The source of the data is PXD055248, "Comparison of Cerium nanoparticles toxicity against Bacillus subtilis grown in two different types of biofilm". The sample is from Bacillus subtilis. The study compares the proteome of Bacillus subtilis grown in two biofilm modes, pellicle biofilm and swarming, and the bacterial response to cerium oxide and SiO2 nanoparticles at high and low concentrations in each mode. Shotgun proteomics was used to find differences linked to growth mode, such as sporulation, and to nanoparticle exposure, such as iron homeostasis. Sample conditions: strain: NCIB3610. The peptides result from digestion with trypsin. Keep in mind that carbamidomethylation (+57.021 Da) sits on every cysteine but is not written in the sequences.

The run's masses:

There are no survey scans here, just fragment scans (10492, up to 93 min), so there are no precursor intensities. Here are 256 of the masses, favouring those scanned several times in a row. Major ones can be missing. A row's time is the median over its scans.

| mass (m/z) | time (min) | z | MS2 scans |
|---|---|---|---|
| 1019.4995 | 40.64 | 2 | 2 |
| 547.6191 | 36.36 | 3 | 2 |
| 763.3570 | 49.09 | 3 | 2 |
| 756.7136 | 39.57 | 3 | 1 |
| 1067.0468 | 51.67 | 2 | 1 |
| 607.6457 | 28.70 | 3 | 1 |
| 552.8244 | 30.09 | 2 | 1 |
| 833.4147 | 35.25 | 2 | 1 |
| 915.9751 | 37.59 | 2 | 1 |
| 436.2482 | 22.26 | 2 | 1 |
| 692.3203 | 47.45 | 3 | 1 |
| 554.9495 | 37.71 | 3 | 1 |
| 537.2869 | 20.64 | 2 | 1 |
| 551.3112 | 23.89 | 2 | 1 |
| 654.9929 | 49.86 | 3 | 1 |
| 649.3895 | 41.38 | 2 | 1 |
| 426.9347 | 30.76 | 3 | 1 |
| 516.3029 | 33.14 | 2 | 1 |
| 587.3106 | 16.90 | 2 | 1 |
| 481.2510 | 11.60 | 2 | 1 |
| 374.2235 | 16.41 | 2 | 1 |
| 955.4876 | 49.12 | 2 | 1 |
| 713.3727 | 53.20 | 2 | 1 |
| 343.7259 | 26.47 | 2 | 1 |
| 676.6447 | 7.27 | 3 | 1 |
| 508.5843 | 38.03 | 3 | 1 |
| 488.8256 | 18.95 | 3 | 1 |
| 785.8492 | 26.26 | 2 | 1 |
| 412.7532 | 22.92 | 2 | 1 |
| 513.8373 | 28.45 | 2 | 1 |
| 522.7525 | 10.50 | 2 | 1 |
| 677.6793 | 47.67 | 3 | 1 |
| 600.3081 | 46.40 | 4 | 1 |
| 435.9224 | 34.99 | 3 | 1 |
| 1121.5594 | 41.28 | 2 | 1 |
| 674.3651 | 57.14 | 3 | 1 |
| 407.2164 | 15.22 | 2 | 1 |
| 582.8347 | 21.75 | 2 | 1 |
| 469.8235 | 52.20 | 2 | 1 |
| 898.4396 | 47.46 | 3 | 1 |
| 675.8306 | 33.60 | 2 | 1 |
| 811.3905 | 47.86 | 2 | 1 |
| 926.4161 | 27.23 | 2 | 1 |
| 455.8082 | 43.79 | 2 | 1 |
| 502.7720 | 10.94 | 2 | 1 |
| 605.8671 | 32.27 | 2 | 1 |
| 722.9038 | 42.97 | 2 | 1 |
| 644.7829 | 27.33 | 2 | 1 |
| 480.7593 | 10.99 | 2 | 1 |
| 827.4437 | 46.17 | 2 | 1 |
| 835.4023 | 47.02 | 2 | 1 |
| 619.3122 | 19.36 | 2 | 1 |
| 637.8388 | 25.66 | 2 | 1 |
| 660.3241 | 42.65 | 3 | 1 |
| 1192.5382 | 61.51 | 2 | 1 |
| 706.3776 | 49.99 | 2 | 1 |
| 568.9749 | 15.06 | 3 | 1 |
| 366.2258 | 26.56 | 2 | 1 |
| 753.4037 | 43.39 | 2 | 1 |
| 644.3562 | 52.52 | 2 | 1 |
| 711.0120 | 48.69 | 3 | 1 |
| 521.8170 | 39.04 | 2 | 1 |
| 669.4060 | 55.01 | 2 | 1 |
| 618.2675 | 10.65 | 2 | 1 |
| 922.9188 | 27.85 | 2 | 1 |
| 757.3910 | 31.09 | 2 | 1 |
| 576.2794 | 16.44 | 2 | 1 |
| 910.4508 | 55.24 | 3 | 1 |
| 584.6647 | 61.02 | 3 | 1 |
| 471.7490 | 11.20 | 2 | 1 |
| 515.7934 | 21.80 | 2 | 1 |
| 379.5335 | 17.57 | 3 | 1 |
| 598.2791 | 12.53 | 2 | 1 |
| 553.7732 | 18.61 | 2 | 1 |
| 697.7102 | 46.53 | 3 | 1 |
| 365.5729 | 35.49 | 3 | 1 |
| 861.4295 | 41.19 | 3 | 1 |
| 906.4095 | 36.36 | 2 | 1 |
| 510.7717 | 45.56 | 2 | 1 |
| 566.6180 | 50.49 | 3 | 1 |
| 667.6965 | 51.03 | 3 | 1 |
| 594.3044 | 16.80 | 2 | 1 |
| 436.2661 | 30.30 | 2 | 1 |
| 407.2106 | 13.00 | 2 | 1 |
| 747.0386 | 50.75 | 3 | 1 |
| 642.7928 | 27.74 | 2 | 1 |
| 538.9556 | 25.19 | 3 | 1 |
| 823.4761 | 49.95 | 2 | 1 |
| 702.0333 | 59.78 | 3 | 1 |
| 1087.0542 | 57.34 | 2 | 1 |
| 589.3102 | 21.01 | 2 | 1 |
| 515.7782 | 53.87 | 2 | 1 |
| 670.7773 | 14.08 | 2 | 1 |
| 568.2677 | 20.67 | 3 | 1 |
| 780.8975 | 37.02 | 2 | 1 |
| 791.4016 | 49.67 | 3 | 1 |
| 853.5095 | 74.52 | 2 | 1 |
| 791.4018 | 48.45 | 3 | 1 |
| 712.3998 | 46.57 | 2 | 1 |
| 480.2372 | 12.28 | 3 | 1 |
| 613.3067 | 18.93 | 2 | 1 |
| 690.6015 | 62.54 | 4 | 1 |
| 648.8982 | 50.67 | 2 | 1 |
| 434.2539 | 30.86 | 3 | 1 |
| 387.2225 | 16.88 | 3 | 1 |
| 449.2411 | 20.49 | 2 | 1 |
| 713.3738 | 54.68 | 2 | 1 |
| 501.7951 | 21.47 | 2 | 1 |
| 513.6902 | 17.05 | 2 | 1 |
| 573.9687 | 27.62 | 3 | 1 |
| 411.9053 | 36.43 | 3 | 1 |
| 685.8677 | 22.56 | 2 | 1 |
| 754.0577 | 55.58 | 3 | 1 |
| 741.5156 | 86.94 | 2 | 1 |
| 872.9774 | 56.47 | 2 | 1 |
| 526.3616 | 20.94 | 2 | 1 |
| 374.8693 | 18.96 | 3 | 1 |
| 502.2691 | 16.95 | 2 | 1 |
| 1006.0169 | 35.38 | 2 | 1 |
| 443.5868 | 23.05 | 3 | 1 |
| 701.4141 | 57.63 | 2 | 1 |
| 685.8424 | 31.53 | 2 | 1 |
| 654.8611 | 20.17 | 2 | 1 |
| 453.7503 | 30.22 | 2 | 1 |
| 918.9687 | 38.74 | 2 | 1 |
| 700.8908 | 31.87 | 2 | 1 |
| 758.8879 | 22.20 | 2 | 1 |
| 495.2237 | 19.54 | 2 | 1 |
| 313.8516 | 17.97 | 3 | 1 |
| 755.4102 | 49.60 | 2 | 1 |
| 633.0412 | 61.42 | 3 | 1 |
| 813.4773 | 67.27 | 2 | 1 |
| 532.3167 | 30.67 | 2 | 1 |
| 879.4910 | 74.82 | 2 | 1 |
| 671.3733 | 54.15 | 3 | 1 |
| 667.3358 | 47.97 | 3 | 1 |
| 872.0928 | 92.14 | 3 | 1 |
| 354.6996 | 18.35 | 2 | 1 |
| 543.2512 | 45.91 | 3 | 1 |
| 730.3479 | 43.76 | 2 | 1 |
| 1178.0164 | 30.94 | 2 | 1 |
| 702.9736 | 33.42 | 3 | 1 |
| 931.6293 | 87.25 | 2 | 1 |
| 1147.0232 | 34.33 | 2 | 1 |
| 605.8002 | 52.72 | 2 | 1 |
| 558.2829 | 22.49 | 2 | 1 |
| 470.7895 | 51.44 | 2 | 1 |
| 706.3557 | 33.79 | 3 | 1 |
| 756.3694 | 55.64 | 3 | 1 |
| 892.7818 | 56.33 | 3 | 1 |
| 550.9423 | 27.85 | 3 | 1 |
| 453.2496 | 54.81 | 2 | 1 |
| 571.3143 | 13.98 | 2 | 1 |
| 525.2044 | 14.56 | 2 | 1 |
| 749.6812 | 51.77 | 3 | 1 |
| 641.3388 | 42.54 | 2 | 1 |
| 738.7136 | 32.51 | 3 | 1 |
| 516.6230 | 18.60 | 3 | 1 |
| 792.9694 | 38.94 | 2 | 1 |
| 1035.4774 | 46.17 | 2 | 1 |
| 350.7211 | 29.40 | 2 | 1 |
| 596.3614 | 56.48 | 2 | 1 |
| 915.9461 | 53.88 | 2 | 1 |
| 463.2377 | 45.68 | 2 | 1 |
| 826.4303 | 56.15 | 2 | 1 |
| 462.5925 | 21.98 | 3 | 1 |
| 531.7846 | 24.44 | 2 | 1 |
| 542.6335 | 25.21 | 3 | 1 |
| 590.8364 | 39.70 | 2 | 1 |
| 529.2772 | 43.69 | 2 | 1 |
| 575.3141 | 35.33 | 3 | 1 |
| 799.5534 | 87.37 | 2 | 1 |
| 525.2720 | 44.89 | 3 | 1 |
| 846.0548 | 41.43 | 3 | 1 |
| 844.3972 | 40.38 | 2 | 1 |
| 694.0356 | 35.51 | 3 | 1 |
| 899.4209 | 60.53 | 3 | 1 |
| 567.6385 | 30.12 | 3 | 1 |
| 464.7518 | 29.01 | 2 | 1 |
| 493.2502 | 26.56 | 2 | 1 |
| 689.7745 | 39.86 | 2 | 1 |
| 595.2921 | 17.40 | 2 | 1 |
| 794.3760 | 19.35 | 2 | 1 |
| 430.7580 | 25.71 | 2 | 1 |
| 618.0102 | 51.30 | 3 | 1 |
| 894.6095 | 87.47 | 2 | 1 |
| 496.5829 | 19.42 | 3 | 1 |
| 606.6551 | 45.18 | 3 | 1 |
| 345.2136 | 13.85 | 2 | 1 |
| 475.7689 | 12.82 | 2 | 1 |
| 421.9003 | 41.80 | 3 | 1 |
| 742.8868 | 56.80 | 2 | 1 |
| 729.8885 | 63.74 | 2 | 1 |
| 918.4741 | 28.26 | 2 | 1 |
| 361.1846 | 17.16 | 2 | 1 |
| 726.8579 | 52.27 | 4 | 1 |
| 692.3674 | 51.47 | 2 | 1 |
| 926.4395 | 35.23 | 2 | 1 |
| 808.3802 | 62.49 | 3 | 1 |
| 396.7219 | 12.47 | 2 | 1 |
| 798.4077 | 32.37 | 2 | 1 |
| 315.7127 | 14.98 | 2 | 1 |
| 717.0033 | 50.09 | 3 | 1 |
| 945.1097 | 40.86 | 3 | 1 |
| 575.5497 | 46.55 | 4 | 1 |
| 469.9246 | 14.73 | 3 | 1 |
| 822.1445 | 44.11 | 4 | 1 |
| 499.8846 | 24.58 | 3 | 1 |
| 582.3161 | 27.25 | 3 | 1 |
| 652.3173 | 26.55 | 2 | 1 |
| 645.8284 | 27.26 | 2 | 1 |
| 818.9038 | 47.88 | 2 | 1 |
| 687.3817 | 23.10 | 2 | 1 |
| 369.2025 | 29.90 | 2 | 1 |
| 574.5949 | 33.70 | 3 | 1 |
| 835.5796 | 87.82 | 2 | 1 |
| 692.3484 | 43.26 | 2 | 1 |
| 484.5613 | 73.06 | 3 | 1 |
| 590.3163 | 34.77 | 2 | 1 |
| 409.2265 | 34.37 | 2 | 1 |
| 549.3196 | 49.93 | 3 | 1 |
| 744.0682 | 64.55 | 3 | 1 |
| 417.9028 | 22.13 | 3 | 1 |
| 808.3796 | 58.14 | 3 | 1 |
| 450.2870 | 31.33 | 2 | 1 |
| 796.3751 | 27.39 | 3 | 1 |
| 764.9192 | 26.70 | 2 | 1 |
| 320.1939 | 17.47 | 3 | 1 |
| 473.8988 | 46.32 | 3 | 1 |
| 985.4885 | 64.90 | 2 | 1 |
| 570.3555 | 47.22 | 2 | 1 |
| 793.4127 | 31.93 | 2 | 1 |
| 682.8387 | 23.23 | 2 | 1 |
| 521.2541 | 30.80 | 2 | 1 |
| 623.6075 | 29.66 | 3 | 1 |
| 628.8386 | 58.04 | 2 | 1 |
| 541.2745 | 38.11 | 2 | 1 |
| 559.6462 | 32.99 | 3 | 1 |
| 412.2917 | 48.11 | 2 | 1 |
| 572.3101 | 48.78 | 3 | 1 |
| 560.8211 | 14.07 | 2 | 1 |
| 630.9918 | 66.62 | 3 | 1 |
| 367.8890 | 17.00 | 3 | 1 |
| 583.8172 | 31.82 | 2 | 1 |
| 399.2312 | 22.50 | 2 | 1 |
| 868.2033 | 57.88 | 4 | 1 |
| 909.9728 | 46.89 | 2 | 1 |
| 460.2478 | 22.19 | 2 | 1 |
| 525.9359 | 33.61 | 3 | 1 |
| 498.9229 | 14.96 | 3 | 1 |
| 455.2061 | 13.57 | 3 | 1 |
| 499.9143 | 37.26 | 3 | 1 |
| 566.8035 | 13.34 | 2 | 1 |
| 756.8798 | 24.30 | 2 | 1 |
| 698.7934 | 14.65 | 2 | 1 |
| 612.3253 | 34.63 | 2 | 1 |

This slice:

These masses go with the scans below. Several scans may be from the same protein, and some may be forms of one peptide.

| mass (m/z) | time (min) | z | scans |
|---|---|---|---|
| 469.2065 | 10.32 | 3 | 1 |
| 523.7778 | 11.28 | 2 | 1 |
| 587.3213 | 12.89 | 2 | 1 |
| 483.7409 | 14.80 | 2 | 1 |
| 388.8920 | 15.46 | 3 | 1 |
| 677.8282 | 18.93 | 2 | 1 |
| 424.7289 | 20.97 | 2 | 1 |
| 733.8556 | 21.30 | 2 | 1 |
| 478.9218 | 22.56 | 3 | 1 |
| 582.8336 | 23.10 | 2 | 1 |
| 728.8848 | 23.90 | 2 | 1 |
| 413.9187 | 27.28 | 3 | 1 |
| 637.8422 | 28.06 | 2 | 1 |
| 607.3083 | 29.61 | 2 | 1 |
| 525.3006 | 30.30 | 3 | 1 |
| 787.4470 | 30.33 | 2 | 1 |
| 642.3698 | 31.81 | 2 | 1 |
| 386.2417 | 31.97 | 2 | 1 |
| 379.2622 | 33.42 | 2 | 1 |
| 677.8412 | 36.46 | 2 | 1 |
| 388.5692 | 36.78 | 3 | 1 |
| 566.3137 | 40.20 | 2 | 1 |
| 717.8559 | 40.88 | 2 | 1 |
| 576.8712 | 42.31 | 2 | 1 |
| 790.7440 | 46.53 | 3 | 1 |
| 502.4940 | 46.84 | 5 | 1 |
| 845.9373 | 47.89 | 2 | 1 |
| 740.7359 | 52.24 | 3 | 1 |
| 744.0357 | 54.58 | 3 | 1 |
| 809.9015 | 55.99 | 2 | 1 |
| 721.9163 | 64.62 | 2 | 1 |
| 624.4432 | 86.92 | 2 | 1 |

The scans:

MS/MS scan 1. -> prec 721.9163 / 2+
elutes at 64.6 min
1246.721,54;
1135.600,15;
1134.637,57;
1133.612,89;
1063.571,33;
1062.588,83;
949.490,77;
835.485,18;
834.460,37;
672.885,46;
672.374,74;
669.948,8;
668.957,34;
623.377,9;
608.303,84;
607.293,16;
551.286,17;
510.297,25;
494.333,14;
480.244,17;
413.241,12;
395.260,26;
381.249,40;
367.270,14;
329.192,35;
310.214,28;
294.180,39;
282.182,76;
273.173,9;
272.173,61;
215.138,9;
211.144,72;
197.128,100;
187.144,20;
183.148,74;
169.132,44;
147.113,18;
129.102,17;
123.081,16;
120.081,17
Possible sequences:
1) VPLALDLLGAGEFK | high
Fragment annotation: [(197.128, "b2"), (1133.612, "y11"), (608.303, "y6"), (1062.588, "y10"), (949.490, "y9"), (282.182, "int. PLA"), (183.148, "int. PL-CO"), (672.374, "y13++"), (211.144, "int. PL"), (1246.721, "y12"), (169.132, "a2"), (381.249, "b4"), (294.180, "y2"), (834.460, "y8"), (310.214, "b3"), (147.113, "y1"), (480.244, "y4"), (129.102, "y1-H2O"), (551.286, "y5"), (120.081, "imm. F"), (494.333, "b5"), (413.241, "int. LALD"), (623.377, "int. PLALDL")]

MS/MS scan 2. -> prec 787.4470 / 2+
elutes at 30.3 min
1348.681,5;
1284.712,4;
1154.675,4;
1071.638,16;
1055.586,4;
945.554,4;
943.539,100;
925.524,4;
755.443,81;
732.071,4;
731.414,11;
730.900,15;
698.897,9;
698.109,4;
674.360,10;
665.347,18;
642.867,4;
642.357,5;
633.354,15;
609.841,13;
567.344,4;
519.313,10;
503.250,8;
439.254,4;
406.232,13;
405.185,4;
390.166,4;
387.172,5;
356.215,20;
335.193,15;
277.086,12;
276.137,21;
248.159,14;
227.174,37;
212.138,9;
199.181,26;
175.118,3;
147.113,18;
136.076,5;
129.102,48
Possible sequences:
1) ILEM[+15.9949]KPDVILASTK | high
Fragment annotation: [(943.539, "y9"), (755.443, "prec-CH4SO++"), (129.102, "y1-H2O"), (227.174, "b2"), (199.181, "a2"), (276.137, "int. M[+15.9949]K"), (356.215, "b3"), (147.113, "y1"), (665.347, "y12-H2O++"), (1071.638, "y10"), (730.900, "y13++"), (335.193, "y3"), (248.159, "y2"), (406.232, "y4"), (609.841, "y11++"), (277.086, "int. EM[+15.9949]"), (519.313, "y5"), (674.360, "y12++"), (503.250, "b4"), (642.357, "y12-CH4SO++"), (567.344, "b5-CH4SO"), (1055.586, "b9"), (1154.675, "y11-CH4SO"), (439.254, "b4-CH4SO"), (390.166, "int. LEM[+15.9949]"), (925.524, "y9-H2O")]

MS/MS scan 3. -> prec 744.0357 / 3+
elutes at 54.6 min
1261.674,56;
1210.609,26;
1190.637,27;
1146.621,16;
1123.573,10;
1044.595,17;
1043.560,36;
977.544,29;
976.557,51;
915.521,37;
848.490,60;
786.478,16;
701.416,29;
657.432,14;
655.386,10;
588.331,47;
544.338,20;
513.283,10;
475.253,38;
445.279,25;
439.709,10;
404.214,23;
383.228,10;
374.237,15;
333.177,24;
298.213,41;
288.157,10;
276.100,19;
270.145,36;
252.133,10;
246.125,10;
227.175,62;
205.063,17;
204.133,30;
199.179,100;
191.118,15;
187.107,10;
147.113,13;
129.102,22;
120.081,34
Possible sequences:
1) VSTICIGM[+15.9949]AASM[+15.9949]GAFLLAAGEK | high
Fragment annotation: [(848.490, "y8"), (976.557, "y10"), (588.331, "y6"), (475.253, "y5"), (270.145, "b3-H2O"), (120.081, "imm. F"), (701.416, "y7"), (1210.609, "y12"), (333.177, "y3"), (404.214, "y4"), (129.102, "y1-H2O"), (276.100, "int. GM[+15.9949]A"), (1146.621, "y12-CH4SO"), (147.113, "y1"), (187.107, "b2"), (288.157, "b3"), (1123.573, "y11"), (383.228, "b4-H2O")]
Likely co-fragmented peptide: LIAFQEEIVAAVGK (2+, m/z 744.43): y2 204.133, b2 227.175, b3 298.213, y4 374.237, b4 445.279, y7 657.432, y11 1190.637, y12 1261.674

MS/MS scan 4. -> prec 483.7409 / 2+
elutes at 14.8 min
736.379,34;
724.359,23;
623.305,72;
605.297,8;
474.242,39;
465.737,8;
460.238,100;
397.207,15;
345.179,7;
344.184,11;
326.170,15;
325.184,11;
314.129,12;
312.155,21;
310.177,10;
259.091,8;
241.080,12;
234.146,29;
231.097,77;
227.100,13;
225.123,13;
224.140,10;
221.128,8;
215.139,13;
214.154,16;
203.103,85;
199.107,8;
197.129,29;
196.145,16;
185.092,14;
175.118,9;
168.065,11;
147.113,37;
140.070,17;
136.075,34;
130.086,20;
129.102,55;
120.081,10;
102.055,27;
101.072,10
Possible sequences:
1) TELYPESK | high
Fragment annotation: [(460.238, "y4"), (203.103, "a2"), (231.097, "b2"), (623.305, "y5"), (129.102, "y1-H2O"), (147.113, "y1"), (136.075, "imm. Y"), (736.379, "y6"), (234.146, "y2"), (102.055, "imm. E"), (312.155, "y5++"), (130.086, "y1-NH3"), (326.170, "b3-H2O"), (344.184, "b3"), (605.297, "y5-H2O"), (345.179, "y3-H2O")]

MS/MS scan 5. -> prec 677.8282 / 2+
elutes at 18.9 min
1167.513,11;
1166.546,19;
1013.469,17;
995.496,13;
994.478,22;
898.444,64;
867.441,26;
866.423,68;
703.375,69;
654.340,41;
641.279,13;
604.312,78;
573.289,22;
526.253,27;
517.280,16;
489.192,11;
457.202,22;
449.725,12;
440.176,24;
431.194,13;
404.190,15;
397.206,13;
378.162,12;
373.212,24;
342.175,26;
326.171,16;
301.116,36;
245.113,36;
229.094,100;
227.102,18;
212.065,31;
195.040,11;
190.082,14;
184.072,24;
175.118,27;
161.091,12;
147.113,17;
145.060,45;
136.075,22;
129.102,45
Possible sequences:
1) NNLDPEVAEKPE | high
Fragment annotation: [(229.094, "b2"), (604.312, "b11++"), (898.444, "y8"), (654.340, "y6-H2O"), (245.113, "y2"), (212.065, "b2-NH3"), (526.253, "int. PEVAE"), (342.175, "b3"), (373.212, "y3"), (440.176, "b4-NH3"), (457.202, "b4"), (573.289, "y5"), (227.102, "y2-H2O"), (1013.469, "y9"), (326.171, "int. LDP"), (397.206, "int. PEVA"), (449.725, "y8++")]

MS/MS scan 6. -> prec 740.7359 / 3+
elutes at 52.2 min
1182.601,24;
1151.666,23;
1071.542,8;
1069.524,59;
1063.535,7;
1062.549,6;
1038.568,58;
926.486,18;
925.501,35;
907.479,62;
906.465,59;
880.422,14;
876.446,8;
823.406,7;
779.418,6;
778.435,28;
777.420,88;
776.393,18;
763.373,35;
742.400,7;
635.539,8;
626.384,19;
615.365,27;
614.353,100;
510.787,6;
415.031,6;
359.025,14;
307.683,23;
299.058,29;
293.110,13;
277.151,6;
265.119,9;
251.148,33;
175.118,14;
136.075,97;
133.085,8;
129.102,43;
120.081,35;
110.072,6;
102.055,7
Possible sequences:
1) KLEAALDPSILYEYPTIQR | fairly high
Fragment annotation: [(614.353, "y5"), (136.075, "imm. Y"), (777.420, "y6"), (907.479, "b9-H2O"), (906.465, "y7"), (1069.524, "y8"), (1038.568, "b10"), (925.501, "b9"), (1182.601, "y9"), (1151.666, "b11"), (307.683, "y5++"), (626.384, "b6"), (175.118, "y1"), (293.110, "int. YE"), (265.119, "int. YE-CO"), (102.055, "imm. E"), (277.151, "int. LY"), (510.787, "b10-H2O++")]

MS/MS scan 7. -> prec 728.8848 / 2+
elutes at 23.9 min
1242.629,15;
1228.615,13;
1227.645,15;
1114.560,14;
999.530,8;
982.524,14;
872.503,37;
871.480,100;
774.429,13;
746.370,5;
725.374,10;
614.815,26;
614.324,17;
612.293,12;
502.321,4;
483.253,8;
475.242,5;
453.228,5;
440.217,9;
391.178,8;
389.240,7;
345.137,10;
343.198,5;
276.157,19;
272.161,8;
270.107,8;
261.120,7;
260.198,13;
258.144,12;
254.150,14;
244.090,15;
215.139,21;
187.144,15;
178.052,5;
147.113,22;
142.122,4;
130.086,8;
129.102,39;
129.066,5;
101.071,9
Possible sequences:
1) LTGADQPGSQIEIK | high
Fragment annotation: [(871.480, "y8"), (129.102, "y1-H2O"), (147.113, "y1"), (215.139, "b2"), (1242.629, "y12"), (244.090, "int. DQ"), (187.144, "a2"), (254.150, "b3-H2O"), (1114.560, "y10"), (982.524, "y9-NH3"), (774.429, "y7"), (260.198, "y2"), (440.217, "b5-H2O"), (101.071, "imm. Q"), (483.253, "int. PGSQI"), (272.161, "b3"), (130.086, "y1-NH3"), (999.530, "y9"), (389.240, "y3"), (129.066, "int. GA"), (343.198, "b4"), (502.321, "y4")]

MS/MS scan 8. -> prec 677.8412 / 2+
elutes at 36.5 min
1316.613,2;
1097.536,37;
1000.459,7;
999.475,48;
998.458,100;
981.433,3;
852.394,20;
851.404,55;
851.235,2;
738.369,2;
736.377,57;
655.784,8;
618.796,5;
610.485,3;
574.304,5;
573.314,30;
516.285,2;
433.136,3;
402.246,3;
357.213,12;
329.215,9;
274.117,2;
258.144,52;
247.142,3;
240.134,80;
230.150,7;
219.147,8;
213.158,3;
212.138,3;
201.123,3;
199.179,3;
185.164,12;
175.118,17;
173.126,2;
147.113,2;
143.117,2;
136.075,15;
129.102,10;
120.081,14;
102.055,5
Possible sequences:
1) GSIVFDYGNNIR | high
Fragment annotation: [(998.458, "y8"), (240.134, "b3-H2O"), (736.377, "y6"), (851.404, "y7"), (258.144, "b3"), (1097.536, "y9"), (573.314, "y5"), (175.118, "y1"), (136.075, "imm. Y"), (120.081, "imm. F"), (357.213, "b4"), (185.164, "int. IV-CO"), (329.215, "a4"), (219.147, "int. VF-CO"), (230.150, "a3"), (247.142, "int. VF"), (201.123, "int. SI"), (213.158, "int. IV"), (402.246, "y3"), (981.433, "y8-NH3"), (516.285, "y4")]

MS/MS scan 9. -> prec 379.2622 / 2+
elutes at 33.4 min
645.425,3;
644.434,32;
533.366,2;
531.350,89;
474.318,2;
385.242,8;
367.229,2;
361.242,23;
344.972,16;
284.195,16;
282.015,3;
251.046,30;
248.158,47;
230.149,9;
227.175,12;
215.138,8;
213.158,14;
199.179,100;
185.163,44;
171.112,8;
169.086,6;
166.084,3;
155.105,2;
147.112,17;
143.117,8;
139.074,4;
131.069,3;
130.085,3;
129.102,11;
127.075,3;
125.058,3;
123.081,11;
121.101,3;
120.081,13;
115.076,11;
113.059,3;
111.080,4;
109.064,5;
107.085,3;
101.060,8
Possible sequences:
1) LIGILTK | high
Fragment annotation: [(199.179, "a2"), (531.350, "y5"), (248.158, "y2"), (644.434, "y6"), (361.242, "y3"), (147.112, "y1"), (284.195, "b3"), (227.175, "b2"), (129.102, "y1-H2O"), (230.149, "y2-H2O"), (385.242, "int. GILT"), (215.138, "int. LT"), (143.117, "int. IG-CO"), (171.112, "int. IG"), (130.085, "y1-NH3")]

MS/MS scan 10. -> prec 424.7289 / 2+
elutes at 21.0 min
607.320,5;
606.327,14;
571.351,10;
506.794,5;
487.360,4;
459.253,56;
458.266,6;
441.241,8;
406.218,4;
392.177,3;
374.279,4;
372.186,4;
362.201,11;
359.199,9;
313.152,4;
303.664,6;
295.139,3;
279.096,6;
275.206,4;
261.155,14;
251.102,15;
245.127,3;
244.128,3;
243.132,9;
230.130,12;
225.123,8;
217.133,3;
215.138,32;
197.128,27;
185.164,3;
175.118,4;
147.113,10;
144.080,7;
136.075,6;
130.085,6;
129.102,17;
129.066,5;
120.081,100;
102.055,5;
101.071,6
Possible sequences:
1) ELFPTNK | high
Fragment annotation: [(120.081, "imm. F"), (459.253, "y4"), (215.138, "a2"), (129.102, "y1-H2O"), (261.155, "y2"), (606.327, "y5"), (230.130, "y4++"), (362.201, "y3"), (147.113, "y1"), (243.132, "b2"), (441.241, "y4-H2O"), (225.123, "b2-H2O"), (130.085, "y1-NH3"), (303.664, "y5++"), (102.055, "a1"), (372.186, "b3-H2O"), (244.128, "y2-NH3"), (245.127, "int. FP"), (217.133, "int. FP-CO")]

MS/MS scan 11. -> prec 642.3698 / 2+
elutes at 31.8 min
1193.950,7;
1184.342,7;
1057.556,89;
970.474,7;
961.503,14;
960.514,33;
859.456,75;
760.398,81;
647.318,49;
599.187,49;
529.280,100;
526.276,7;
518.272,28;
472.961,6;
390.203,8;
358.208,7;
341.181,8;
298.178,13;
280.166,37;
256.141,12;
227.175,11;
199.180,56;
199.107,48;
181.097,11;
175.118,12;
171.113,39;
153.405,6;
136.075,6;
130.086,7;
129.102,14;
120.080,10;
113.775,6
Possible sequences:
1) LIPTVIEQTNR | high
Fragment annotation: [(529.280, "y9++"), (1057.556, "y9"), (760.398, "y6"), (859.456, "y7"), (199.180, "a2"), (647.318, "y5"), (199.107, "int. PT"), (171.113, "int. PT-CO"), (960.514, "y8"), (518.272, "y4"), (175.118, "y1"), (227.175, "b2"), (181.097, "int. PT-H2O"), (390.203, "y3")]

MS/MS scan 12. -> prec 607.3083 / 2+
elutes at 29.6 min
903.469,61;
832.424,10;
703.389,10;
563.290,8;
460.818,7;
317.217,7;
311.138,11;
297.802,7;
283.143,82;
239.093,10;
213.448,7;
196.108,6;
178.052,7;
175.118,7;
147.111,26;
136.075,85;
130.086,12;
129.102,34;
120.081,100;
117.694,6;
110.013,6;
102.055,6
Possible sequences:
1) FYAEASIDVAK | fairly high
Fragment annotation: [(120.081, "imm. F"), (136.075, "imm. Y"), (283.143, "a2"), (903.469, "y9"), (129.102, "y1-H2O"), (147.111, "y1"), (130.086, "y1-NH3"), (311.138, "b2"), (832.424, "y8"), (703.389, "y7"), (317.217, "y3"), (102.055, "imm. E")]

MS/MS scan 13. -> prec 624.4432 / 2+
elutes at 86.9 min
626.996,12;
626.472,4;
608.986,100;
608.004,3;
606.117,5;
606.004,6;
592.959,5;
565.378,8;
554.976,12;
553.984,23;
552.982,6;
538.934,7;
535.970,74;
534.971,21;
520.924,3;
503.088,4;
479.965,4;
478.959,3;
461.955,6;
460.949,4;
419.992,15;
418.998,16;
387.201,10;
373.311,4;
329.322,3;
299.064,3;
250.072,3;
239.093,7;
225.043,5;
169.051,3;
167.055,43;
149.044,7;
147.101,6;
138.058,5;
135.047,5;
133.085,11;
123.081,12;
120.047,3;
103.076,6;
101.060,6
Possible sequences: unassigned

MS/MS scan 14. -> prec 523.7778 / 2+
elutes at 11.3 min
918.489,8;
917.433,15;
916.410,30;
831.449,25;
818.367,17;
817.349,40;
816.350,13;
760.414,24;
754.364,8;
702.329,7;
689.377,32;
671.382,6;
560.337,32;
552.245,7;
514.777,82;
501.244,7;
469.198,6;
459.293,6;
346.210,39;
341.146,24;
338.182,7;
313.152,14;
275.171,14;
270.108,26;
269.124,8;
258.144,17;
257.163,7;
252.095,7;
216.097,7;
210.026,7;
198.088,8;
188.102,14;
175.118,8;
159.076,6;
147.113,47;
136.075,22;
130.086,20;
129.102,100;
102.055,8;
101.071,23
Possible sequences:
1) QSAAETIAQK | high
Fragment annotation: [(129.102, "y1-H2O"), (514.777, "prec-H2O++"), (147.113, "y1"), (346.210, "y3"), (560.337, "y5"), (689.377, "y6"), (270.108, "b3-NH3"), (831.449, "y8"), (341.146, "b4-NH3"), (760.414, "y7"), (101.071, "a1"), (130.086, "y1-NH3"), (258.144, "y2-NH3"), (275.171, "y2"), (188.102, "a2"), (754.364, "b8-H2O"), (102.055, "imm. E"), (198.088, "b2-H2O"), (269.124, "b3-H2O"), (918.489, "y9"), (216.097, "b2"), (459.293, "y4"), (159.076, "int. SA"), (671.382, "y6-H2O"), (469.198, "b5-H2O")]

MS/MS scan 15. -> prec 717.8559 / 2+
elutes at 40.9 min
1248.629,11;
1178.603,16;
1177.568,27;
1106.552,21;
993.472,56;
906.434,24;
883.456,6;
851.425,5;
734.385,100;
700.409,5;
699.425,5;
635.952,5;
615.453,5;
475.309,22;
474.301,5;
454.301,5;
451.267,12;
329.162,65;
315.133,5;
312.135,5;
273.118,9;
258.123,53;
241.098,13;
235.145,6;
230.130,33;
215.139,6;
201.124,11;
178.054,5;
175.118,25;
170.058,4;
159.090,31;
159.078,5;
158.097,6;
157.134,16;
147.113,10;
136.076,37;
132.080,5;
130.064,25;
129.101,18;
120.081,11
Possible sequences:
1) WAALSGDPADIYR | high
Fragment annotation: [(734.385, "y6"), (329.162, "b3"), (993.472, "y9"), (258.123, "b2"), (136.076, "imm. Y"), (230.130, "a2"), (159.090, "imm. W"), (175.118, "y1"), (906.434, "y8"), (1106.552, "y10"), (451.267, "y3"), (1248.629, "y12"), (201.124, "int. LS")]

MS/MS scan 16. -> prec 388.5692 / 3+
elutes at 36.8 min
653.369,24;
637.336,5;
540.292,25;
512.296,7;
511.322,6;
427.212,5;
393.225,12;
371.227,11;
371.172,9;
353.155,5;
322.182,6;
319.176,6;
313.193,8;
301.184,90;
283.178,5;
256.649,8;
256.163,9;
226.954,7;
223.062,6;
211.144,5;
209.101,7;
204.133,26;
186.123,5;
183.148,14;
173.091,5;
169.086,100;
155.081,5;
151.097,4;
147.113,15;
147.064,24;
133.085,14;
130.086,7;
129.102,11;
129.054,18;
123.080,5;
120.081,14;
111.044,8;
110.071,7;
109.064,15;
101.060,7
Possible sequences:
1) IAHAFLPIPGK | high
Fragment annotation: [(301.184, "y3"), (204.133, "y2"), (540.292, "b5"), (653.369, "b6"), (147.113, "y1"), (183.148, "int. LP-CO"), (120.081, "imm. F"), (393.225, "b4"), (129.102, "y1-H2O"), (256.163, "y5++"), (209.101, "int. AH"), (512.296, "a5"), (130.086, "y1-NH3"), (110.071, "imm. H"), (322.182, "b3"), (511.322, "y5"), (186.123, "y2-H2O"), (211.144, "int. LP"), (155.081, "int. PG"), (151.097, "y3++")]

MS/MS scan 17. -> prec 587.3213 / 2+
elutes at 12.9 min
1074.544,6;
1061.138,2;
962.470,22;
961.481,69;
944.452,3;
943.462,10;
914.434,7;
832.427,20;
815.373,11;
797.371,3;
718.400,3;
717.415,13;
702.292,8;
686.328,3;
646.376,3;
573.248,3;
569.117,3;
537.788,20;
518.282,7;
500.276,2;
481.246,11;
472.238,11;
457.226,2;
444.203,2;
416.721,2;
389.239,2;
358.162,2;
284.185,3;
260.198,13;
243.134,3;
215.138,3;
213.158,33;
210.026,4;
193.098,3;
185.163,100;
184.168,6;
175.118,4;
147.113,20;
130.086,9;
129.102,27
Possible sequences:
1) VIEDAKEEIK | high
Fragment annotation: [(185.163, "a2"), (961.481, "y8"), (213.158, "b2"), (129.102, "y1-H2O"), (537.788, "y9++"), (147.113, "y1"), (832.427, "y7"), (260.198, "y2"), (717.415, "y6"), (481.246, "y8++"), (472.238, "y8-H2O++"), (943.462, "y8-H2O"), (130.086, "y1-NH3"), (518.282, "y4"), (914.434, "b8"), (215.138, "int. IE-CO"), (646.376, "y5"), (243.134, "int. IE"), (944.452, "y8-NH3"), (358.162, "int. IED"), (389.239, "y3"), (500.276, "y4-H2O"), (457.226, "b4"), (416.721, "y7++")]

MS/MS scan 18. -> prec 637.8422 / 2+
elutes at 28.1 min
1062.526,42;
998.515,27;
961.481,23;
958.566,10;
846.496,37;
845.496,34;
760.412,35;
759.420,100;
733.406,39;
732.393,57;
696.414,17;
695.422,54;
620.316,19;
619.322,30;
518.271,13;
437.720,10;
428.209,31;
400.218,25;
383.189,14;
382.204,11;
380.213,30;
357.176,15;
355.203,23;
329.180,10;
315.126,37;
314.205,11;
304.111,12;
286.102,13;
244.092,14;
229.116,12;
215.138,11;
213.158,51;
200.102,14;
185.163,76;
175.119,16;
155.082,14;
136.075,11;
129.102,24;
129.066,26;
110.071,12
Possible sequences:
1) VLTSDPGM[+15.9949]GIIR | fairly high
Fragment annotation: [(759.420, "y7"), (185.163, "a2"), (695.422, "y7-CH4SO"), (213.158, "b2"), (1062.526, "y10"), (380.213, "y7++"), (961.481, "y9"), (175.119, "y1"), (314.205, "b3"), (437.720, "y8++")]

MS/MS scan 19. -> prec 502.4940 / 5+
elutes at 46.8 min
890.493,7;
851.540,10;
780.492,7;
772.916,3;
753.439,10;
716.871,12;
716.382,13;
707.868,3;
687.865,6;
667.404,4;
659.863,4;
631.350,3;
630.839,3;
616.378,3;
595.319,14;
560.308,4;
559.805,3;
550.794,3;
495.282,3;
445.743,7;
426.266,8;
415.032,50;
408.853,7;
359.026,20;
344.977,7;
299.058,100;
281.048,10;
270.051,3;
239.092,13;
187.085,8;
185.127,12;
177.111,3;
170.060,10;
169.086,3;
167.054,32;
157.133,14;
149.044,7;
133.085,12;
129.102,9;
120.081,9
Possible sequences:
1) LAGKPLSIALLGNAAEVHHTLLNR | high
Fragment annotation: [(157.133, "a2"), (595.319, "y10++"), (716.382, "y13++"), (185.127, "b2"), (851.540, "b9"), (753.439, "y6"), (426.266, "b9++"), (445.743, "y7++"), (890.493, "y7"), (780.492, "b8"), (687.865, "y12++"), (667.404, "b7"), (560.308, "y9++ M+1"), (630.839, "y11++"), (772.916, "y14++"), (177.111, "b4-NH3++"), (616.378, "y5"), (495.282, "y8++"), (559.805, "y9++"), (707.868, "y13-NH3++"), (550.794, "y9-H2O++")]

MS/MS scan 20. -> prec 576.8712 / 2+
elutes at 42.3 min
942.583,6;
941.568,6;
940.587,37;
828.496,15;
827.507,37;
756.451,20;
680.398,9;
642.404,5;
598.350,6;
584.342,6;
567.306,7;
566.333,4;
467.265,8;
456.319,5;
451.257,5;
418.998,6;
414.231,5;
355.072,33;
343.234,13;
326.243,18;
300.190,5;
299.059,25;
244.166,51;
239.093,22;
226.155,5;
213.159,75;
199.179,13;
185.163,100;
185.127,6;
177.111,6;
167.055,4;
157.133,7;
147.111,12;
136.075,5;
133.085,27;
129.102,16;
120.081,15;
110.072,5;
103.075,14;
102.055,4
Possible sequences:
1) VLLANSVLVPK | high
Fragment annotation: [(185.163, "a2"), (213.159, "b2"), (244.166, "y2"), (940.587, "y9"), (827.507, "y8"), (756.451, "y7"), (326.243, "b3"), (129.102, "y1-H2O"), (343.234, "y3"), (147.111, "y1"), (680.398, "b7-NH3"), (157.133, "int. LA-CO"), (598.350, "b6"), (185.127, "int. LA"), (414.231, "int. NSVL"), (456.319, "y4"), (226.155, "y2-H2O"), (300.190, "int. SVL")]

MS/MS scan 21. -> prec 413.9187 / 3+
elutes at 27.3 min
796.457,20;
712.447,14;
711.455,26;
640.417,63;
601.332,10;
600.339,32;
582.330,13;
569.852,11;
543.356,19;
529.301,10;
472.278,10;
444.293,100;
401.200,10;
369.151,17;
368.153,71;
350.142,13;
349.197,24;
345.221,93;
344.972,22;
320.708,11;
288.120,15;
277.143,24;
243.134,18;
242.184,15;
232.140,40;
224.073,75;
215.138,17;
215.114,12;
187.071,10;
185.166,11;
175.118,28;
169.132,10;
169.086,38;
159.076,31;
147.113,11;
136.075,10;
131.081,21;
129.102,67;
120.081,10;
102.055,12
Possible sequences:
1) TGELKAPVVIGR | high
Fragment annotation: [(444.293, "y4"), (345.221, "y3"), (640.417, "y6"), (232.140, "y2"), (600.339, "b6"), (159.076, "b2"), (175.118, "y1"), (711.455, "y7"), (349.197, "b7++"), (131.081, "a2"), (796.457, "b8"), (543.356, "y5"), (243.134, "int. EL"), (215.138, "int. EL-CO"), (288.120, "b3"), (242.184, "int. LK"), (582.330, "b6-H2O"), (215.114, "y2-NH3"), (102.055, "imm. E"), (569.852, "y11++"), (320.708, "y6++"), (529.301, "b5"), (187.071, "int. GE"), (401.200, "b4")]

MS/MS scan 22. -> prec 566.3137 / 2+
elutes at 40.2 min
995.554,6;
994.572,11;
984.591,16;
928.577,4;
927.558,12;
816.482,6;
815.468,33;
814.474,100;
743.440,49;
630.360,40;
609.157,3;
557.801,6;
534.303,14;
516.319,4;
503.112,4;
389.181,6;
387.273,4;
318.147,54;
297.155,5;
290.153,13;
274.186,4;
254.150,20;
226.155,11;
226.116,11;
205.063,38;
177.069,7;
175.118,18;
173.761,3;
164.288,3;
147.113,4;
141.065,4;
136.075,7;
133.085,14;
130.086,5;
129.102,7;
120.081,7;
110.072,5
Possible sequences:
1) M[+15.9949]GLAINELVR | high
Fragment annotation: [(814.474, "y7"), (318.147, "b3"), (743.440, "y6"), (630.360, "y5"), (205.063, "b2"), (254.150, "b3-CH4SO"), (175.118, "y1"), (984.591, "y9"), (290.153, "a3"), (927.558, "y8"), (177.069, "a2"), (389.181, "b4"), (557.801, "prec-NH3++"), (516.319, "y4"), (387.273, "y3"), (274.186, "y2"), (141.065, "b2-CH4SO")]

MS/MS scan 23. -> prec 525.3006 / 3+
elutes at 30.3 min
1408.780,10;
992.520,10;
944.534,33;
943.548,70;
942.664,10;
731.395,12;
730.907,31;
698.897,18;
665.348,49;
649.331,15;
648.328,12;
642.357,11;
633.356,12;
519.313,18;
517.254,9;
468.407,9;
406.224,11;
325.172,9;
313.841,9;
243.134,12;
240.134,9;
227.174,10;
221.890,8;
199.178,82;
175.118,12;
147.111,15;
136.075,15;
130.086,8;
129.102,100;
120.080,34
Same neutral mass as scan 2, in a different charge state and at about the same time. The peaks in common include scan 2's b2, y1, y4, y5, y9 and y13++.
Possible sequences:
1) ILEM[+15.9949]KPDVILASTK | fairly high
Fragment annotation: [(129.102, "y1-H2O"), (199.178, "a2"), (943.548, "y9"), (665.348, "y12-H2O++"), (730.907, "y13++"), (519.313, "y5"), (147.111, "y1"), (243.134, "int. LE"), (406.224, "y4"), (227.174, "b2"), (130.086, "y1-NH3")]

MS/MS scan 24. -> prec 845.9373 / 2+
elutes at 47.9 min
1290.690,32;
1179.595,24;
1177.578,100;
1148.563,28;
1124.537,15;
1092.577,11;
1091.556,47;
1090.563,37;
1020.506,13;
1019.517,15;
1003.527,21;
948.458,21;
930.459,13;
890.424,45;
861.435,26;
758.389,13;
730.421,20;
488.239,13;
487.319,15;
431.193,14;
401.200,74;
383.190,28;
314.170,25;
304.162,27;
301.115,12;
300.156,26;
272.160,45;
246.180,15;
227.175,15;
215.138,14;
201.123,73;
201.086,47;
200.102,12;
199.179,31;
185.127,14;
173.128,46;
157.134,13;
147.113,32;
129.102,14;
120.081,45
Possible sequences:
1) SLAEISSLCQDLQVK | high
Fragment annotation: [(1177.578, "y10"), (401.200, "b4"), (201.123, "b2"), (201.086, "int. AE"), (173.128, "a2"), (890.424, "y7"), (272.160, "b3"), (1090.563, "y9"), (147.113, "y1"), (1290.690, "y11"), (383.190, "b4-H2O"), (314.170, "int. LAE"), (1003.527, "y8"), (730.421, "y6"), (246.180, "y2"), (487.319, "y4"), (129.102, "y1-H2O"), (185.127, "int. LA"), (157.134, "int. LA-CO")]

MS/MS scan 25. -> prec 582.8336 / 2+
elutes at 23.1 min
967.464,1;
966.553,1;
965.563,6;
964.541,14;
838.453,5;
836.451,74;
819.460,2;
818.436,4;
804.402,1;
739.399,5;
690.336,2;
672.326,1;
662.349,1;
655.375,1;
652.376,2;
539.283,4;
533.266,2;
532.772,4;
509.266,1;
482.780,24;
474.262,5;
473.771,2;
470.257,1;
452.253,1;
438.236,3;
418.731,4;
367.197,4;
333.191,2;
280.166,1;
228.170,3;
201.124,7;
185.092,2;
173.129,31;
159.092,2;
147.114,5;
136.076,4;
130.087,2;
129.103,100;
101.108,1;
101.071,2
Possible sequences:
1) TVKENILYGK | low
Fragment annotation: [(129.103, "y1-H2O"), (836.451, "y7"), (173.129, "a2"), (482.780, "y8++"), (964.541, "y8"), (201.124, "b2"), (147.114, "y1"), (474.262, "y8-NH3++"), (818.436, "y7-H2O"), (418.731, "y7++"), (136.076, "imm. Y"), (367.197, "y3"), (228.170, "int. VK"), (130.087, "y1-NH3"), (473.771, "y8-H2O++"), (101.108, "imm. K")]

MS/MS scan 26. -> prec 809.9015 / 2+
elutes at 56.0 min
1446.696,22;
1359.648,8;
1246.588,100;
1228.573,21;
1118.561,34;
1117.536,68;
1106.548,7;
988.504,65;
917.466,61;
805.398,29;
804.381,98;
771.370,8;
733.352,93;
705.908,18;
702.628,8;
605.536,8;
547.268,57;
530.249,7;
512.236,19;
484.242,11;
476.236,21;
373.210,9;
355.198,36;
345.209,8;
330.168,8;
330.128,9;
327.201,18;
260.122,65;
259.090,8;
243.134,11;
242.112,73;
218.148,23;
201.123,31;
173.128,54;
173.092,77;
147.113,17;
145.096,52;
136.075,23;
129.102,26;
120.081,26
Possible sequences:
1) TASIEEALAWAEEAK | high
Fragment annotation: [(1246.588, "y11"), (804.381, "y7"), (733.352, "y6"), (173.092, "b2"), (242.112, "b3-H2O"), (1117.536, "y10"), (260.122, "b3"), (988.504, "y9"), (917.466, "y8"), (547.268, "y5"), (145.096, "a2"), (355.198, "b4-H2O"), (201.123, "y2-NH3"), (129.102, "y1-H2O"), (218.148, "y2"), (1446.696, "y13"), (1228.573, "y11-H2O"), (476.236, "y4"), (147.113, "y1"), (243.134, "int. IE"), (484.242, "b5-H2O"), (373.210, "b4"), (330.128, "int. EEA"), (330.168, "y3-NH3"), (259.090, "int. EE"), (1359.648, "y12"), (345.209, "a4"), (530.249, "y5-NH3")]

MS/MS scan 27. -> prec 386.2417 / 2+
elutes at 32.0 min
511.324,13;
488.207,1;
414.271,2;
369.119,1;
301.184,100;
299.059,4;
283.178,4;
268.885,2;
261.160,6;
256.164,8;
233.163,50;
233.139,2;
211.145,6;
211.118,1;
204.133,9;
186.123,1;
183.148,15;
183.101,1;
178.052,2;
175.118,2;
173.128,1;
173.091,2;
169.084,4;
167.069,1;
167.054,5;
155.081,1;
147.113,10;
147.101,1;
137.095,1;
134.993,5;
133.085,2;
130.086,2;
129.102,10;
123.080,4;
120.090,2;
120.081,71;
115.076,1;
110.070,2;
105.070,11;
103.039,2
Compared with scan 16, the neutral mass is about 392.22 Da lighter. The peaks in common include that scan's y1, y2, y3, y5 and y5++. Moved by the same mass: scan 16's b6 to 261.160 (b2 here).
Possible sequences:
1) FLPIPGK | high
Fragment annotation: [(301.184, "y3"), (120.081, "imm. F"), (233.163, "a2"), (183.148, "int. LP-CO"), (511.324, "y5"), (129.102, "y1-H2O"), (147.113, "y1"), (204.133, "y2"), (256.164, "y5++"), (261.160, "b2"), (211.145, "int. LP"), (283.178, "y3-H2O"), (130.086, "y1-NH3"), (414.271, "y4"), (186.123, "y2-H2O"), (155.081, "int. PG")]

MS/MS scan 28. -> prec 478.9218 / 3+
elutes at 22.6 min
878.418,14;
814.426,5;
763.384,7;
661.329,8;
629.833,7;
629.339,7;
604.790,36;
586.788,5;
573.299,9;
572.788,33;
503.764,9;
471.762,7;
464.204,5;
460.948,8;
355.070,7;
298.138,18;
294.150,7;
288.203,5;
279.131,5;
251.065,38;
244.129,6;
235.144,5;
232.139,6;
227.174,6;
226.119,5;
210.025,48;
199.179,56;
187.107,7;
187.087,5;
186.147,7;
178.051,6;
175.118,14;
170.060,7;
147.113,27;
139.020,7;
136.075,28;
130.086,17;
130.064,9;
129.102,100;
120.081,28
Possible sequences:
1) IISDKDLNEIM[+15.9949]K | high
Fragment annotation: [(129.102, "y1-H2O"), (199.179, "a2"), (604.790, "y10++"), (147.113, "y1"), (130.086, "y1-NH3"), (878.418, "y7"), (503.764, "y8++"), (661.329, "y11++"), (294.150, "y2"), (629.339, "y11-CH4SO++"), (471.762, "y8-CH4SO++"), (227.174, "b2"), (814.426, "y7-CH4SO")]

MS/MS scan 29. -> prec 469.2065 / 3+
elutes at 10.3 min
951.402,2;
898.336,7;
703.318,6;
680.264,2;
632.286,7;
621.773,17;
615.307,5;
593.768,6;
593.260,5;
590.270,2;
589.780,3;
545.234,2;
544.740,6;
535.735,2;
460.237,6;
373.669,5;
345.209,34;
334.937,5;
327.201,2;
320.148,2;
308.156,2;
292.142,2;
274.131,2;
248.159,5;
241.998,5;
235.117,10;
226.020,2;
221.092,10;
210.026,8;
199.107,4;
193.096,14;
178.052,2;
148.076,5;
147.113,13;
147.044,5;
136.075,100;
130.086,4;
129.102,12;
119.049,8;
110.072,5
Possible sequences:
1) YGPHTM[+15.9949]AGDDPTK | high
Fragment annotation: [(136.075, "imm. Y"), (345.209, "y3"), (621.773, "y12++"), (193.096, "a2"), (147.113, "y1"), (129.102, "y1-H2O"), (221.092, "b2"), (235.117, "int. PH"), (632.286, "y6"), (703.318, "y7"), (460.237, "y4"), (544.740, "y10++"), (110.072, "imm. H"), (248.159, "y2"), (593.260, "y11++"), (130.086, "y1-NH3"), (199.107, "int. PT"), (327.201, "y3-H2O"), (951.402, "y9"), (535.735, "y10-H2O++")]

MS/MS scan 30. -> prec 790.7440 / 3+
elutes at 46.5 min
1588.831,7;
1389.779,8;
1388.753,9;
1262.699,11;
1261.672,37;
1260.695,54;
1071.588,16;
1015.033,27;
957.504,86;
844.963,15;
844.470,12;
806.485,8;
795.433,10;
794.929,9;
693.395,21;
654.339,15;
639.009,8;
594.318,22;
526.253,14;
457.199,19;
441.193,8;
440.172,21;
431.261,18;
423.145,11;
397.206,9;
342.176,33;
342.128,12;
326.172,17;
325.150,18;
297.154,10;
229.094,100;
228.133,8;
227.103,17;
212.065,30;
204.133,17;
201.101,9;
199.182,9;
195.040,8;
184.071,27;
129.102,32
Relative to scan 5, this peptide measures about 1015.57 Da heavier. The peaks in common include scan 5's b2, b3 and b4. Moved by the same mass, divided by the ion's charge: that scan's y2 to 1260.695 (y12 here), y3 to 1388.753 (y13 here), y5 to 1588.831 (y15 here), y8++ to 957.504 (y18++ here).
Possible sequences:
1) NNLDPEVAEKPEDLIVYGGIGK | high
Fragment annotation: [(229.094, "b2"), (957.504, "y18++"), (1260.695, "y12"), (342.176, "b3"), (129.102, "y1-H2O"), (212.065, "b2-NH3"), (1015.033, "y19++"), (594.318, "y6"), (440.172, "b4-NH3"), (693.395, "y7"), (457.199, "b4"), (431.261, "y5"), (325.150, "b3-NH3"), (227.103, "int. PE"), (204.133, "y2"), (326.172, "int. LDP"), (1071.588, "y20++"), (526.253, "int. PEVAE"), (844.470, "y16++"), (342.128, "int. DPE"), (795.433, "y15++ M+1"), (397.206, "int. PEVA"), (201.101, "a2"), (794.929, "y15++"), (1388.753, "y13"), (806.485, "y8"), (228.133, "int. NL"), (1588.831, "y15")]

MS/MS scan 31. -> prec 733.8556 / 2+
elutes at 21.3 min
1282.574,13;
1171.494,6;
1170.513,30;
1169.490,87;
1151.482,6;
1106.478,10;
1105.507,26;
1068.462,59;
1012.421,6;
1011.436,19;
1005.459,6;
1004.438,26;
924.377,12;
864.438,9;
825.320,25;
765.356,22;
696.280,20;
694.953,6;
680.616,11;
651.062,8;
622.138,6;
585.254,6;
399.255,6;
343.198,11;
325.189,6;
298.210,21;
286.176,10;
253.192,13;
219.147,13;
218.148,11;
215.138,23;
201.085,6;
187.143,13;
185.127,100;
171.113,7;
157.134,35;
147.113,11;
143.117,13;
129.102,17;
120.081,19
Possible sequences:
1) IAITGSVESM[+15.9949]EDAK | high
Fragment annotation: [(185.127, "b2"), (1169.490, "y11"), (1068.462, "y10"), (157.134, "a2"), (825.320, "y7"), (215.138, "int. IT"), (298.210, "b3"), (696.280, "y6"), (1011.436, "y9"), (129.102, "y1-H2O"), (1282.574, "y12"), (187.143, "int. IT-CO"), (924.377, "y8"), (343.198, "int. AITG"), (147.113, "y1"), (218.148, "y2"), (286.176, "int. AIT"), (399.255, "b4"), (1151.482, "y11-H2O"), (585.254, "y11++")]

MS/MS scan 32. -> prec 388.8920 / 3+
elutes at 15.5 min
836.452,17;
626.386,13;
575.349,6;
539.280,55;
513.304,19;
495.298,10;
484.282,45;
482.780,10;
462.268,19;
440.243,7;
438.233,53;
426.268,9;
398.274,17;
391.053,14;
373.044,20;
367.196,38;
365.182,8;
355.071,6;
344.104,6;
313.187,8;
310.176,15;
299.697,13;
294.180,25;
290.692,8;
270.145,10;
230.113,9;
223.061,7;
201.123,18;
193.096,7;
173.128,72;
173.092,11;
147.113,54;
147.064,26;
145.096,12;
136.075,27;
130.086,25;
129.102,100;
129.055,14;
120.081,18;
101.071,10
Possible sequences:
1) TVKENILYGK | medium
Fragment annotation: [(129.102, "y1-H2O"), (173.128, "a2"), (147.113, "y1"), (367.196, "y3"), (136.075, "imm. Y"), (130.086, "y1-NH3"), (462.268, "y4-H2O"), (201.123, "b2"), (836.452, "y7"), (482.780, "y8++"), (440.243, "b4-H2O")]

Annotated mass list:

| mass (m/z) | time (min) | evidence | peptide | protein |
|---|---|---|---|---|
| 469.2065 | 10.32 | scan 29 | YGPHTM[+15.9949]AGDDPTK | pdhA |
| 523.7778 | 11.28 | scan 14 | QSAAETIAQK | pdhA |
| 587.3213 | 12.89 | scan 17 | VIEDAKEEIK | pdhA |
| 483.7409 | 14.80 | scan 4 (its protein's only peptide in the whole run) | TELYPESK | qoxB (rests on one peptide) |
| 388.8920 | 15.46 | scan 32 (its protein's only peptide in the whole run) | TVKENILYGK (uncertain) | yheI, if the peptide is right (rests on one peptide) |
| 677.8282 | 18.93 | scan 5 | NNLDPEVAEKPE | hutU |
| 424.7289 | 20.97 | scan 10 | ELFPTNK | hutU |
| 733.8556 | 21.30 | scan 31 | IAITGSVESM[+15.9949]EDAK | feuA |
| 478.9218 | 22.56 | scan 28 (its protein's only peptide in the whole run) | IISDKDLNEIM[+15.9949]K | yjcS (rests on one peptide) |
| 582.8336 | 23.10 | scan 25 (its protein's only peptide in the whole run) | TVKENILYGK (only a guess) | yheI, if the peptide is right (rests on one peptide) |
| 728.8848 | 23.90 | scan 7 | LTGADQPGSQIEIK | acuB |
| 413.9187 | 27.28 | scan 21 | TGELKAPVVIGR | hutU |
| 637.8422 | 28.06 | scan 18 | VLTSDPGM[+15.9949]GIIR | hutU |
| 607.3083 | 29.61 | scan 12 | FYAEASIDVAK | bslA |
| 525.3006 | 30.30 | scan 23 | ILEM[+15.9949]KPDVILASTK | feuA |
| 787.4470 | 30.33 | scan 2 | ILEM[+15.9949]KPDVILASTK | feuA |
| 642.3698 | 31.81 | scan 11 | LIPTVIEQTNR | clpP |
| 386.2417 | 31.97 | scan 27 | FLPIPGK | glpF |
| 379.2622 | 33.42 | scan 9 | LIGILTK | acuB |
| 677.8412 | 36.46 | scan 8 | GSIVFDYGNNIR | hutU |
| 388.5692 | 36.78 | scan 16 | IAHAFLPIPGK | glpF |
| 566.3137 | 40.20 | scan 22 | M[+15.9949]GLAINELVR | hutU |
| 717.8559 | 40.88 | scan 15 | WAALSGDPADIYR | hutU |
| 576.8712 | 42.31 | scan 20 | VLLANSVLVPK | hutU |
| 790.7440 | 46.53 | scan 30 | NNLDPEVAEKPEDLIVYGGIGK | hutU |
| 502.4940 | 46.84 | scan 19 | LAGKPLSIALLGNAAEVHHTLLNR | hutU |
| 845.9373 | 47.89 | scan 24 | SLAEISSLCQDLQVK | acuB |
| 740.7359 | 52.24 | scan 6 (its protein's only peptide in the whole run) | KLEAALDPSILYEYPTIQR | pksJ (rests on one peptide) |
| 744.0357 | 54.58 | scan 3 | VSTICIGM[+15.9949]AASM[+15.9949]GAFLLAAGEK | clpP |
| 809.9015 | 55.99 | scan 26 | TASIEEALAWAEEAK | hutU |
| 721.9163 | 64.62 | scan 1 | VPLALDLLGAGEFK | bslA |
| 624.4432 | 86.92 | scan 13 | unlabelled | - |

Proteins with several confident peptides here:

- Scans 1 and 12: 2 peptides of Biofilm-surface layer protein A (bslA, P71014). These scans cover residues 117-130 and 159-169 of its 181 residues.
- Scans 2, 23 and 31: 2 peptides of Iron-uptake system-binding protein (feuA, P40409). These scans cover residues 57-70 and 111-124 of its 317 residues.
- Scans 3 and 11: 2 peptides of ATP-dependent Clp protease proteolytic subunit (clpP, P80244). These scans cover residues 3-13 and 88-109 of its 197 residues.
- Scans 5, 8, 10, 15, 18, 19, 20, 21, 22, 26 and 30: 11 peptides of Urocanate hydratase (hutU, P25503). These scans cover residues 32-53, 97-107, 212-250, 313-324, 359-371, 378-384, 417-438 and 517-528 of its 552 residues.
- Scans 7, 9 and 24: 3 peptides of Acetoin utilization protein AcuB (acuB, P39066). These scans cover residues 114-120, 130-143 and 150-164 of its 214 residues.
- Scans 14, 17 and 29: 3 peptides of Pyruvate dehydrogenase E1 component subunit alpha (pdhA, P21881). These scans cover residues 216-225, 271-283 and 320-329 of its 371 residues.
- Scans 16 and 27: 2 peptides of Glycerol uptake facilitator protein (glpF, P18156). These scans cover residues 194-204 of its 274 residues.